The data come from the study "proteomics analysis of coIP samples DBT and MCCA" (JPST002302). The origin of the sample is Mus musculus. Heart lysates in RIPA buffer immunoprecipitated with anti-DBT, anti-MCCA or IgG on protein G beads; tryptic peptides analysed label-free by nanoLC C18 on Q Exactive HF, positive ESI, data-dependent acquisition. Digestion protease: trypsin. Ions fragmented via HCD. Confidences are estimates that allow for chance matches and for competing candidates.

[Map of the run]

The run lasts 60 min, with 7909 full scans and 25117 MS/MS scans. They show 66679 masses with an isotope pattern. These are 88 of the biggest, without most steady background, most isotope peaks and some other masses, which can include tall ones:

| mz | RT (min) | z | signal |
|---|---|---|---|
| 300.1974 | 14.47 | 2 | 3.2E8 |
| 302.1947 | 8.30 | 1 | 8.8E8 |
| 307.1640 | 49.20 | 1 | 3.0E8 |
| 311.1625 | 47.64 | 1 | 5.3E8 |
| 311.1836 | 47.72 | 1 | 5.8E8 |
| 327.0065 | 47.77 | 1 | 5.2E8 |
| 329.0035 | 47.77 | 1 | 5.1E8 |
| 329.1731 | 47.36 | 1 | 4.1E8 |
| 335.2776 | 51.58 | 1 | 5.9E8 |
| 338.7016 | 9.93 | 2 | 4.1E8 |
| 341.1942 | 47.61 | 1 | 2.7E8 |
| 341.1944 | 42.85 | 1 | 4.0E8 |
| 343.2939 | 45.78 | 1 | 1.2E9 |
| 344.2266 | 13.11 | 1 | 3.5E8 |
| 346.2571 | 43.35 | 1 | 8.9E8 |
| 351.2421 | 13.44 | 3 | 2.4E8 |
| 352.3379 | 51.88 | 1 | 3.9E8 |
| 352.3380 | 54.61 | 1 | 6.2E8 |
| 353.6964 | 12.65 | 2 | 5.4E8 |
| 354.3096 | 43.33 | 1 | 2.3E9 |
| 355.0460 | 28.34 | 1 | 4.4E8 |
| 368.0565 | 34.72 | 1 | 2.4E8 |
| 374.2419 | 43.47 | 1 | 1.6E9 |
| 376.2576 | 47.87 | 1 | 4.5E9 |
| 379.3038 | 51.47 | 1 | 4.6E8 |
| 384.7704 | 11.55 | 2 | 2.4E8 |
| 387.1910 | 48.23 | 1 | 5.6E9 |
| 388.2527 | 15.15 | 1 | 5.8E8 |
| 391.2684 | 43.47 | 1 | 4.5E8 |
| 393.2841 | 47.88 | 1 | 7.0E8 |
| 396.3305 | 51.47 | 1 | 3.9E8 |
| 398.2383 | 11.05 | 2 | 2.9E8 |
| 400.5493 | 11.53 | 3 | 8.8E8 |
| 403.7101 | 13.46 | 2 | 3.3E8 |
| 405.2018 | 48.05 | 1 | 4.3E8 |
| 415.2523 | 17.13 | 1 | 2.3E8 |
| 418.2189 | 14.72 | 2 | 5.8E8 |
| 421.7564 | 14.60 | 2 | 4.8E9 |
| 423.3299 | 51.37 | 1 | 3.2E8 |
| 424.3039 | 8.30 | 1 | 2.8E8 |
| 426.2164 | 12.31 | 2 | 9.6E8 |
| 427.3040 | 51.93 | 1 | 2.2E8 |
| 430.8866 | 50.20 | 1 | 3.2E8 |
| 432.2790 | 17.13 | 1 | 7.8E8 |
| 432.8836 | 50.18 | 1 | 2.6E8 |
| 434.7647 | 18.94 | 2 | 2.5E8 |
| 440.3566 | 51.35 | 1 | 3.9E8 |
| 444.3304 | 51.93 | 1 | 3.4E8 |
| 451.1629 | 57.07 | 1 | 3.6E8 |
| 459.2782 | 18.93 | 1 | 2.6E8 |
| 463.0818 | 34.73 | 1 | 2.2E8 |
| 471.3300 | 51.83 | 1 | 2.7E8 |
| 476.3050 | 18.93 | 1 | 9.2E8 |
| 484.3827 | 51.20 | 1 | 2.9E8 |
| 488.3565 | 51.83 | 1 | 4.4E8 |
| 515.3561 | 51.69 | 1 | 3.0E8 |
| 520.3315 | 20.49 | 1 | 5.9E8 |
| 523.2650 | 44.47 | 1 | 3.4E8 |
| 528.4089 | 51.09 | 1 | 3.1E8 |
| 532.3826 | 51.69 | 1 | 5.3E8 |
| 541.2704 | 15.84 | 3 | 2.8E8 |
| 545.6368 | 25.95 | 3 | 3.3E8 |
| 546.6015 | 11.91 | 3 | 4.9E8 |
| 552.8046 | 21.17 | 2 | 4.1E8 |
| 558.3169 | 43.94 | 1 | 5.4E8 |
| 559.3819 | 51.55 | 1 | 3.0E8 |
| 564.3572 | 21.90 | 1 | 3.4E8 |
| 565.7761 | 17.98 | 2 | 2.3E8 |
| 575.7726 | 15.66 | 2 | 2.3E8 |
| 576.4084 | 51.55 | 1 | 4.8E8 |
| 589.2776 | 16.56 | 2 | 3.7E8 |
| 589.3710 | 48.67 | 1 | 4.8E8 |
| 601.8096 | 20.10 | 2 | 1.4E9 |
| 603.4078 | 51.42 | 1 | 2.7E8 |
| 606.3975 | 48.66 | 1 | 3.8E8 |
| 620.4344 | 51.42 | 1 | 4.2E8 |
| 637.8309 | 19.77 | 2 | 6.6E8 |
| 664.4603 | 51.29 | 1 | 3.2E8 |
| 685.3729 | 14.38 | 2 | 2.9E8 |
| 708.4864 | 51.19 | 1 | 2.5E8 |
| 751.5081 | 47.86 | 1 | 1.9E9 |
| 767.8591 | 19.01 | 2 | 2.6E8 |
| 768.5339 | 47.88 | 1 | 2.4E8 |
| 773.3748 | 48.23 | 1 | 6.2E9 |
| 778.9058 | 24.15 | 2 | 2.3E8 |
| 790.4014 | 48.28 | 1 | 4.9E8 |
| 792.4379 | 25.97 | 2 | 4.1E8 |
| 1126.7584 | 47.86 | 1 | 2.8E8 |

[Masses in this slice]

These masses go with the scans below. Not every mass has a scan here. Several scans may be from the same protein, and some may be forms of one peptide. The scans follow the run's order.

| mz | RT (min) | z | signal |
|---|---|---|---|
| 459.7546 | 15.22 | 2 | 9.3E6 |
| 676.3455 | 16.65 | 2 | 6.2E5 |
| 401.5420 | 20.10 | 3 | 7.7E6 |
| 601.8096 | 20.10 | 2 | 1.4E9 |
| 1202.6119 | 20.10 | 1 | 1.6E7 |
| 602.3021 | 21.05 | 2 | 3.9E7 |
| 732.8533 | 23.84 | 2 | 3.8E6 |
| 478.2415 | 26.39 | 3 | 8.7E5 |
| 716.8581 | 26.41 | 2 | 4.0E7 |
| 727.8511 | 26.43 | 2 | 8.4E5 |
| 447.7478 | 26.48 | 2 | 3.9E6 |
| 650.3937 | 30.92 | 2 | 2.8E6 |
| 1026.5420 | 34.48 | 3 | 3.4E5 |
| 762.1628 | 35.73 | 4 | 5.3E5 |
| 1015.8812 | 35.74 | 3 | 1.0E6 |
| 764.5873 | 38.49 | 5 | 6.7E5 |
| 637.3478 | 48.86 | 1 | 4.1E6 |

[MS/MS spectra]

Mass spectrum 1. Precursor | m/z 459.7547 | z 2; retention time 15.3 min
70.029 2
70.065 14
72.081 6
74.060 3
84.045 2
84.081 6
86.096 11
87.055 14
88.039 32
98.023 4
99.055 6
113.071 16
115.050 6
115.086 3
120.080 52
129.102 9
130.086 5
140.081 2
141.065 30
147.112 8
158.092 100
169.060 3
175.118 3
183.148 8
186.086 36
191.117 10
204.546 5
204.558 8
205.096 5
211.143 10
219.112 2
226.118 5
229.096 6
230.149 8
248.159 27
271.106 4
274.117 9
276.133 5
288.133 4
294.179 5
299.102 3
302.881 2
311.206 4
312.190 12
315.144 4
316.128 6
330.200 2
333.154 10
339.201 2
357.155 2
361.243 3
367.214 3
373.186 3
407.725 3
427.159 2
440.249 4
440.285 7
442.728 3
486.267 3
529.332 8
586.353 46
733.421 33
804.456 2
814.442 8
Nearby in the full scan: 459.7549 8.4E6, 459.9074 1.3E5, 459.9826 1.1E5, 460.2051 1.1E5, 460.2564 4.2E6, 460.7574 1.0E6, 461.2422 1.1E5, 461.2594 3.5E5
Assigned peaks:
147.112,y1 +K
248.159,y2 +T
361.243,y3 +L
529.332,y5 +AP
586.353,y6 +G
733.421,y7 +F
367.214,y7++
804.456,y8 +A
186.086,b2 +NA
333.154,b3 +F
129.102,y1-H2O
130.086,y1-NH3
230.149,y2-H2O
440.285,y4-H2O
169.060,b2-NH3
315.144,b3-H2O
316.128,b3-NH3
87.055,a1
158.092,a2
183.148,internal-PL-CO
191.117,internal-AF-CO
205.096,internal-FG
211.143,internal-PL
219.112,internal-AF
226.118,internal-GAP
276.133,internal-AFG
294.179,internal-PLT-H2O
312.190,internal-PLT
339.201,internal-GAPL
373.186,internal-FGAP
70.065,Imm-P
74.060,Imm-T
84.081,Imm-K-NH3
86.096,Imm-L/I
120.080,Imm-F
Best hit: NAFGAPLTK - very high
Source protein: Short-chain specific acyl-CoA dehydrogenase, mitochondrial (Acads, Q07417)

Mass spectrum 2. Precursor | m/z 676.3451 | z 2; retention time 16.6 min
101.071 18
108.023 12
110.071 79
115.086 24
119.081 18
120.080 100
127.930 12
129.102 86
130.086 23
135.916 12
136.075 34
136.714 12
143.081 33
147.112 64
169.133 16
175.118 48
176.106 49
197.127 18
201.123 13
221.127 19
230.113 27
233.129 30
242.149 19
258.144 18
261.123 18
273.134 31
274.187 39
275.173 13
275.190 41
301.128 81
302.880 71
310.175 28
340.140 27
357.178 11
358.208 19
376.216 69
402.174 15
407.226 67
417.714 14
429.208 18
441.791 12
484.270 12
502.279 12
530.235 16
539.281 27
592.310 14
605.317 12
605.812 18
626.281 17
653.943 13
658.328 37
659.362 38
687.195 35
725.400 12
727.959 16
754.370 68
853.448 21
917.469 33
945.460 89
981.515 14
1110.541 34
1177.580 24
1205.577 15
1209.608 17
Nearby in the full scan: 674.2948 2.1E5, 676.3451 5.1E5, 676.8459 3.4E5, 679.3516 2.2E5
Assigned peaks:
147.112,y1 +K
310.175,y2 +Y
407.226,y3 +P
754.370,y6 +PVE(+21.98)
853.448,y7 +V
1110.541,y9 +EQ
1209.608,y10 +V
143.081,b2 +AA
242.149,b3 +V
945.460,b9
1205.577,b11 +PY
129.102,y1-H2O
130.086,y1-NH3
115.086,a2
917.469,a9
1177.580,a11
357.178,internal-VEQ
101.071,Imm-Q
136.075,Imm-Y
Best hit: AAVEQVPVEPYK, carrying a sodium ion in place of a proton (+21.982 Da) at an undetermined site - high
Source protein: 2-oxoisovalerate dehydrogenase subunit beta, mitochondrial (Bckdhb, Q6P3A8)

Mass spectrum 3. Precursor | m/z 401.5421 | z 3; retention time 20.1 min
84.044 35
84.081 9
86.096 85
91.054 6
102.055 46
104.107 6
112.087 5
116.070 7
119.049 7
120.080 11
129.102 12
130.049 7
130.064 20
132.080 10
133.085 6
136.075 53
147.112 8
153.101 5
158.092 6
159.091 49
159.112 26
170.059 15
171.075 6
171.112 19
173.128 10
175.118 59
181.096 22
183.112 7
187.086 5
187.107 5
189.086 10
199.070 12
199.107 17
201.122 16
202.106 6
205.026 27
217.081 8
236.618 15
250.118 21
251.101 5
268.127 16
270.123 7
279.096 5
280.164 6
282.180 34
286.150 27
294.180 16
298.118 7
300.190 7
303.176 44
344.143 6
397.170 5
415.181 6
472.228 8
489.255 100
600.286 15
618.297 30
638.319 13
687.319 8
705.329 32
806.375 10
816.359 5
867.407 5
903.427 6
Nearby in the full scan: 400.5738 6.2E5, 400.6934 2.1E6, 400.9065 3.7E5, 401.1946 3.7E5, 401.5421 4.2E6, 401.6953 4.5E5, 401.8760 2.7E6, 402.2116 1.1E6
Assigned peaks:
175.118,y1 +R
303.176,y2 +Q
489.255,y3 +W
618.297,y4 +E
705.329,y5 +S
806.375,y6 +T
903.427,y7 +P
201.122,b2 +LS
300.190,b3 +V
158.092,y1-NH3
286.150,y2-NH3
472.228,y3-NH3
236.618,y3-NH3++
600.286,y4-H2O
687.319,y5-H2O
183.112,b2-H2O
282.180,b3-H2O
173.128,a2
159.112,internal-SV-CO
171.075,internal-TS-H2O
171.112,internal-PT-CO
181.096,internal-PT-H2O
187.107,internal-SV
189.086,internal-TS
199.070,internal-SE-H2O
199.107,internal-PT
217.081,internal-SE
415.181,internal-PTSE
84.044,Imm-E-H2O
86.096,Imm-L/I
102.055,Imm-E
112.087,Imm-R-NH3
159.091,Imm-W
Best hit: LSVPTSEWQR - very high

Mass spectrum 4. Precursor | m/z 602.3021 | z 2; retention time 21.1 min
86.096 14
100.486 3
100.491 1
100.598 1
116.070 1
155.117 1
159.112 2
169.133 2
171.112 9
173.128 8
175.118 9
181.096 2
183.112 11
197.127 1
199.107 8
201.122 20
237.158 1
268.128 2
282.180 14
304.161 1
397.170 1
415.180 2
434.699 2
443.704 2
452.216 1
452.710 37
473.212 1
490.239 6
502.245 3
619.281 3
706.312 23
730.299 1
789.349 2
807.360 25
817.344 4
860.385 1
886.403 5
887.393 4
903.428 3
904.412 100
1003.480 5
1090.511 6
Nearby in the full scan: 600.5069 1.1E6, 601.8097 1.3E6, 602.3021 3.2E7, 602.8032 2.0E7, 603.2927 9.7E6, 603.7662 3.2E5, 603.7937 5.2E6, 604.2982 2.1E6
Compared with scan 3, the neutral mass is about 0.99 Da heavier. Recurring here: that scan's b2 and y1. Moved by the same mass: that scan's y2 to 304.161, y3 to 490.239, y4 to 619.281, y5 to 706.312, y6 to 807.360.
Assigned peaks:
175.118,y1 +R
304.161,y2 +Q(+0.98)
490.239,y3 +W
619.281,y4 +E
706.312,y5 +S
807.360,y6 +T
904.412,y7 +P
452.710,y7++
1003.480,y8 +V
502.245,y8++
1090.511,y9 +S
201.122,b2 +LS
473.212,y3-NH3
789.349,y6-H2O
886.403,y7-H2O
887.393,y7-NH3
443.704,y7-H2O++
183.112,b2-H2O
282.180,b3-H2O
173.128,a2
169.133,internal-VP-CO
171.112,internal-PT-CO
181.096,internal-PT-H2O
197.127,internal-VP
199.107,internal-PT
415.180,internal-PTSE
730.299,internal-PTSEWQ(+0.98)
86.096,Imm-L/I
Best hit: LSVPTSEWQ(+0.98)R - very high

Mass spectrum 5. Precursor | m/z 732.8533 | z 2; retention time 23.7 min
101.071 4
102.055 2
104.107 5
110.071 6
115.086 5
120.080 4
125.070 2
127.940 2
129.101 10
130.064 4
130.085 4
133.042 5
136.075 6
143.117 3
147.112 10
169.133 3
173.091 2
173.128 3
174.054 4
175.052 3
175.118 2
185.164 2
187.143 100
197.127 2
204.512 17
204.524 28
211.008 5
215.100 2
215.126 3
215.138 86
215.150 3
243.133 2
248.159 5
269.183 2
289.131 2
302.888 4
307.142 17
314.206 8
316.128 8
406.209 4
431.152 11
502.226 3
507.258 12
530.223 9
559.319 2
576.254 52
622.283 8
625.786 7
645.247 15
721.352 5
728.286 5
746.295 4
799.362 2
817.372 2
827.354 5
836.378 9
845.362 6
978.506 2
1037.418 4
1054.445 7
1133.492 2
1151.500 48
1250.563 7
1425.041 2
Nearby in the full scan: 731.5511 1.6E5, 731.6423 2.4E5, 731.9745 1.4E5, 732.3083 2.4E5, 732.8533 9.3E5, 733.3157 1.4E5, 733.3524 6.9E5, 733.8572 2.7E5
Assigned peaks:
147.112,y1 +K
307.142,y2 +C(+57.02)
406.209,y3 +V
507.258,y4 +T
622.283,y5 +D
721.352,y6 +V
836.378,y7 +D
1054.445,y8 +W(+31.99)
1151.500,y9 +P
576.254,y9++
1250.563,y10 +V
625.786,y10++
215.138,b2 +TI
314.206,b3 +V
129.101,y1-H2O
130.085,y1-NH3
289.131,y2-H2O
1037.418,y8-NH3
1133.492,y9-H2O
197.127,b2-H2O
187.143,a2
215.100,internal-DV
316.128,internal-PW(+31.99)
431.152,internal-PW(+31.99)D
530.223,internal-VPW(+31.99)D
645.247,internal-PW(+31.99)DVD
746.295,internal-PW(+31.99)DVDT
133.042,Imm-C(cam)
Best hit: TIVPW(+31.99)DVDTVC(+57.02)K - high
Source protein: 2-oxoisovalerate dehydrogenase subunit beta, mitochondrial (Bckdhb, Q6P3A8)

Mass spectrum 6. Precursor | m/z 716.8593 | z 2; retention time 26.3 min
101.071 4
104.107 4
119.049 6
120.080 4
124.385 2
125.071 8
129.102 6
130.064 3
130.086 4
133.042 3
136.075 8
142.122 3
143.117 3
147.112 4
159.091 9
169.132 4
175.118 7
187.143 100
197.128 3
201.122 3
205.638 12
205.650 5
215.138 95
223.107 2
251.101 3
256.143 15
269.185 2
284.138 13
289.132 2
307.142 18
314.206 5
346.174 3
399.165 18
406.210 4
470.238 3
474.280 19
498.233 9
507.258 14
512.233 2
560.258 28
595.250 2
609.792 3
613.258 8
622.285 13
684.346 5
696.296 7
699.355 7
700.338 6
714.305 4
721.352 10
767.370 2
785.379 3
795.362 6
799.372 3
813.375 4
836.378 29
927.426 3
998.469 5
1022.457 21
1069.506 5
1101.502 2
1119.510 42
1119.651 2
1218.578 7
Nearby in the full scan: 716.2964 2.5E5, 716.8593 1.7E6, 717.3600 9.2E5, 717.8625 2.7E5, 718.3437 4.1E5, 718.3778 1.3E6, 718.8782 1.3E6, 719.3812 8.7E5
Compared with scan 5, this peptide measures about 31.99 Da lighter. Recurring here: scan 5's b3, y1, y2, y3, y4, y5, y6 and y7. Moved by the same mass, divided by the ion's charge: that scan's y8 to 1022.457, y9 to 1119.510, y9++ to 560.258, y10 to 1218.578, y10++ to 609.792.
Assigned peaks:
147.112,y1 +K
307.142,y2 +C(+57.02)
406.210,y3 +V
507.258,y4 +T
622.285,y5 +D
721.352,y6 +V
836.378,y7 +D
1022.457,y8 +W
1119.510,y9 +P
560.258,y9++
1218.578,y10 +V
609.792,y10++
215.138,b2 +TI
314.206,b3 +V
129.102,y1-H2O
130.086,y1-NH3
289.132,y2-H2O
1101.502,y9-H2O
197.128,b2-H2O
187.143,a2
201.122,internal-TV
256.143,internal-PW-CO
284.138,internal-PW
399.165,internal-PWD
498.233,internal-VPWD
613.258,internal-PWDVD
714.305,internal-PWDVDT
133.042,Imm-C(cam)
159.091,Imm-W
Best hit: TIVPWDVDTVC(+57.02)K - very high
Source protein: 2-oxoisovalerate dehydrogenase subunit beta, mitochondrial (Bckdhb, Q6P3A8)

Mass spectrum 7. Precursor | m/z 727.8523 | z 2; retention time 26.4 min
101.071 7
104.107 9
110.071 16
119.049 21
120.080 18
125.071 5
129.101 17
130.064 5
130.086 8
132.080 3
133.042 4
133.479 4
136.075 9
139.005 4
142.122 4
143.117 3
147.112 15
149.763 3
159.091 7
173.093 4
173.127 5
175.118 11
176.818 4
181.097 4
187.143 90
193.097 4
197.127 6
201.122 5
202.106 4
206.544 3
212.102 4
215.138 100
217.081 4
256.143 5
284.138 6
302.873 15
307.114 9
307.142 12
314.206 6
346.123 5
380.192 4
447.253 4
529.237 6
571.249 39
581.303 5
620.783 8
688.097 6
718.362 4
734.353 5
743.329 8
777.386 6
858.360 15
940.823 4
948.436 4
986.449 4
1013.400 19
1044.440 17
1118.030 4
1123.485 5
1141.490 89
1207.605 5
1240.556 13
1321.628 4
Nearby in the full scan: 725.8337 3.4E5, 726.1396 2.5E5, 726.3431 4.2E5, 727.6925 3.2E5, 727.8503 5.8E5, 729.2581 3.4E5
Compared with scan 6, the neutral mass is about 21.99 Da heavier. Recurring here: scan 6's b2, b3, y1 and y2. Shifted by that mass, divided by the ion's charge: that scan's y6 to 743.329, y7 to 858.360, y8 to 1044.440, y9 to 1141.490, y9++ to 571.249.
Assigned peaks:
147.112,y1 +K
307.142,y2 +C(+57.02)
743.329,y6
858.360,y7 +D
1044.440,y8 +W
1141.490,y9 +P
571.249,y9++
1240.556,y10 +V
620.783,y10++
215.138,b2 +TI
314.206,b3 +V
948.436,b8
129.101,y1-H2O
130.086,y1-NH3
1123.485,y9-H2O
197.127,b2-H2O
187.143,a2
173.127,internal-TV-CO
201.122,internal-TV
256.143,internal-PW-CO
284.138,internal-PW
133.042,Imm-C(cam)
159.091,Imm-W
Best hit: TIVPWDVDTVC(+57.02)K with a sodium ion in place of a proton (+21.982 Da) (unlocalised) - high
Source protein: 2-oxoisovalerate dehydrogenase subunit beta, mitochondrial (Bckdhb, Q6P3A8)

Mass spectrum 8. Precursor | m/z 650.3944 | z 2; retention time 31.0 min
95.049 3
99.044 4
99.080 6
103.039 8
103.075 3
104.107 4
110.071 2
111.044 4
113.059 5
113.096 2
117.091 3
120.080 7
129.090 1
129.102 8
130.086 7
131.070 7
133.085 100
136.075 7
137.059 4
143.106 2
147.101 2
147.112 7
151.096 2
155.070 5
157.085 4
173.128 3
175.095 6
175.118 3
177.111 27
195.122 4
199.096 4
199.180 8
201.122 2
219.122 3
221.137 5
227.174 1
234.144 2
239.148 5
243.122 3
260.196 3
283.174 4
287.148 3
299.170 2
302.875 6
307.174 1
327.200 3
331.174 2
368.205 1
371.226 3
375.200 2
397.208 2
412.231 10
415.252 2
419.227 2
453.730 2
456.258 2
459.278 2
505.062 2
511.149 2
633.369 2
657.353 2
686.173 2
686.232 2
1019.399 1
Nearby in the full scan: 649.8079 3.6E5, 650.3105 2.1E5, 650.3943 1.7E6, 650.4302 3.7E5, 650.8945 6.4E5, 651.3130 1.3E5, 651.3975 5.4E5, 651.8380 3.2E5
Assigned peaks: nothing assigned
Best hit: not identified

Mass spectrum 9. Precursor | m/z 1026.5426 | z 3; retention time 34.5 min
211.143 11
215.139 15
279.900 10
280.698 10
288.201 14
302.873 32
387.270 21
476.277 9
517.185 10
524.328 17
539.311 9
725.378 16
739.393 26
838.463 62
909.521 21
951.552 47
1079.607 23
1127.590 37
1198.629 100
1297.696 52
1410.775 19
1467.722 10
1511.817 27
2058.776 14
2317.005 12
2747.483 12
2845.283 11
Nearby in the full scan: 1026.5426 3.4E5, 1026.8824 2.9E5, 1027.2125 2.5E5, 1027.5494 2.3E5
Assigned peaks:
288.201,y2 +IR
387.270,y3 +V
524.328,y4 +H
909.521,y8
1127.590,y9 +W(+31.99)
1198.629,y10 +A
1297.696,y11 +V
1410.775,y12 +L
1511.817,y13 +T
211.143,b2 +IP
539.311,b5 +LSQ
739.393,b7 +AE
838.463,b8 +V
951.552,b9 +I
1079.607,b10 +Q
1467.722,b14
215.139,internal-TL
Best hit: IPLSQAEVIQEGSDVTLVAW(+31.99)GTQVHVIR - high
Source protein: 2-oxoisovalerate dehydrogenase subunit beta, mitochondrial (Bckdhb, Q6P3A8)

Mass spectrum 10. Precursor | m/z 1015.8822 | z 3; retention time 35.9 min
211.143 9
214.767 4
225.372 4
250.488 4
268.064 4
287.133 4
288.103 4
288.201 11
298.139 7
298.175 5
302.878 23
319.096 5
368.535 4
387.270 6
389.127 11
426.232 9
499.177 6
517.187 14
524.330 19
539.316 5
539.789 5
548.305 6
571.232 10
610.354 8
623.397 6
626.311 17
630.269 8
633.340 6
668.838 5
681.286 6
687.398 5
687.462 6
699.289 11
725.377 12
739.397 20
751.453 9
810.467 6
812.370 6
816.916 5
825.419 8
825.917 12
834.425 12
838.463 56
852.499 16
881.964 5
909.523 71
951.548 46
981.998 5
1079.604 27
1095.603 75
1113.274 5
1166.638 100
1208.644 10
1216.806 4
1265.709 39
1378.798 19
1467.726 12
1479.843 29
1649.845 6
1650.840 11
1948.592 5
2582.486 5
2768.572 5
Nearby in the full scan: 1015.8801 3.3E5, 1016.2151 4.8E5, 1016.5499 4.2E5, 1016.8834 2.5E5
Compared with scan 9, the neutral mass is about 31.98 Da lighter. The peaks in common include that scan's b8, b9, b10, b14, y2, y3, y4 and y8. Moved by the same mass: scan 9's y9 to 1095.603, y10 to 1166.638, y11 to 1265.709, y12 to 1378.798, y13 to 1479.843.
Assigned peaks:
288.201,y2 +IR
387.270,y3 +V
524.330,y4 +H
623.397,y5 +V
751.453,y6 +Q
852.499,y7 +T
909.523,y8 +G
1095.603,y9 +W
548.305,y9++
1166.638,y10 +A
1265.709,y11 +V
1378.798,y12 +L
1479.843,y13 +T
211.143,b2 +IP
539.316,b5 +LSQ
610.354,b6 +A
739.397,b7 +E
838.463,b8 +V
951.548,b9 +I
1079.604,b10 +Q
1208.644,b11 +E
1467.726,b14 +GSD
539.789,y9-NH3++
1649.845,b16-H2O
810.467,a8
287.133,internal-SQA
298.175,internal-PLS
389.127,internal-EGSD
426.232,internal-PLSQ
626.311,internal-PLSQAE
1650.840,b16-H2O M+1
Best hit: IPLSQAEVIQEGSDVTLVAWGTQVHVIR - high; or PILSQAEVIQEGSDVTLVAWGTQVHVIR - very low
Two adjacent residues could be the other way round.
Source protein: 2-oxoisovalerate dehydrogenase subunit beta, mitochondrial (Bckdhb, Q6P3A8)

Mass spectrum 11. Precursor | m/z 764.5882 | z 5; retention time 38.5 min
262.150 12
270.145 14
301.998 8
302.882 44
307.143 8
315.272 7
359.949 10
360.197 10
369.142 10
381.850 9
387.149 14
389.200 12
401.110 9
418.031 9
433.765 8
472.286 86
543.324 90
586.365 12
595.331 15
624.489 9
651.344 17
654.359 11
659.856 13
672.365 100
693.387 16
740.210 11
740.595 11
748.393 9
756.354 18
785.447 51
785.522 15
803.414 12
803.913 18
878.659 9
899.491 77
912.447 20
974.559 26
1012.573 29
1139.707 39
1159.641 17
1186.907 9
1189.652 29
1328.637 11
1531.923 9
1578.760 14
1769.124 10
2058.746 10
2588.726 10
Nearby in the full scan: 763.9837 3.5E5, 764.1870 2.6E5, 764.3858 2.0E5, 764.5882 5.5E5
Assigned peaks:
262.150,y2 +SR
472.286,y4 +PI
543.324,y5 +A
672.365,y6 +E
785.447,y7 +L
899.491,y8 +N
1012.573,y9 +L
1159.641,y10 +F
693.387,b6
974.559,b9 +APL
1189.652,b12 +TGG
595.331,b12++
654.359,y6-H2O
659.856,b13-H2O++
803.414,b16-H2O++
369.142,internal-QEE-H2O
387.149,internal-QEE
389.200,internal-ISST
803.913,b16-H2O++ M+1
Best hit: LLISHEAPLTGGFASEISSTVQEEC(+57.02)FLNLEAPISR at M+3 - high
Source protein: 2-oxoisovalerate dehydrogenase subunit beta, mitochondrial (Bckdhb, Q6P3A8)

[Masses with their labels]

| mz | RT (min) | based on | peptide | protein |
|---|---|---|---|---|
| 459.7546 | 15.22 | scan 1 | NAFGAPLTK | Acads |
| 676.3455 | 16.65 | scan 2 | AAVEQVPVEPYK, carrying a sodium ion in place of a proton (+21.982 Da) at an undetermined site | Bckdhb |
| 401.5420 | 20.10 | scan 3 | LSVPTSEWQR | - |
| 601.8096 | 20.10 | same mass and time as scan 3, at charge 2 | LSVPTSEWQR | - |
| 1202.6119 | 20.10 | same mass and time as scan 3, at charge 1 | LSVPTSEWQR | - |
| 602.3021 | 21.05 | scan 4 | LSVPTSEWQ(+0.98)R | - |
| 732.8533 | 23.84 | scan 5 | TIVPW(+31.99)DVDTVC(+57.02)K | Bckdhb |
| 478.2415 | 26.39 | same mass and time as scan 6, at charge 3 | TIVPWDVDTVC(+57.02)K | Bckdhb |
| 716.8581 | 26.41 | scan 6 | TIVPWDVDTVC(+57.02)K | Bckdhb |
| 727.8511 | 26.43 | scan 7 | TIVPWDVDTVC(+57.02)K + a sodium ion in place of a proton (+21.982 Da) (site open) | Bckdhb |
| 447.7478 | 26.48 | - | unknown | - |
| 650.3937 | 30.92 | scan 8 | unknown | - |
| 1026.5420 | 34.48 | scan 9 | IPLSQAEVIQEGSDVTLVAW(+31.99)GTQVHVIR | Bckdhb |
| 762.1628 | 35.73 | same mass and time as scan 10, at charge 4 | IPLSQAEVIQEGSDVTLVAWGTQVHVIR | Bckdhb |
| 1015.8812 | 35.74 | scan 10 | IPLSQAEVIQEGSDVTLVAWGTQVHVIR | Bckdhb |
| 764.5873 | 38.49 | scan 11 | LLISHEAPLTGGFASEISSTVQEEC(+57.02)FLNLEAPISR at M+3 | Bckdhb |
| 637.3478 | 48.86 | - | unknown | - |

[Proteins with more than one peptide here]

- Scans 2, 5, 6, 7, 9, 10 and 11: 4 peptides of 2-oxoisovalerate dehydrogenase subunit beta, mitochondrial (Bckdhb, Q6P3A8). These scans cover residues 244-283, 304-315 and 323-357 of its 390 residues.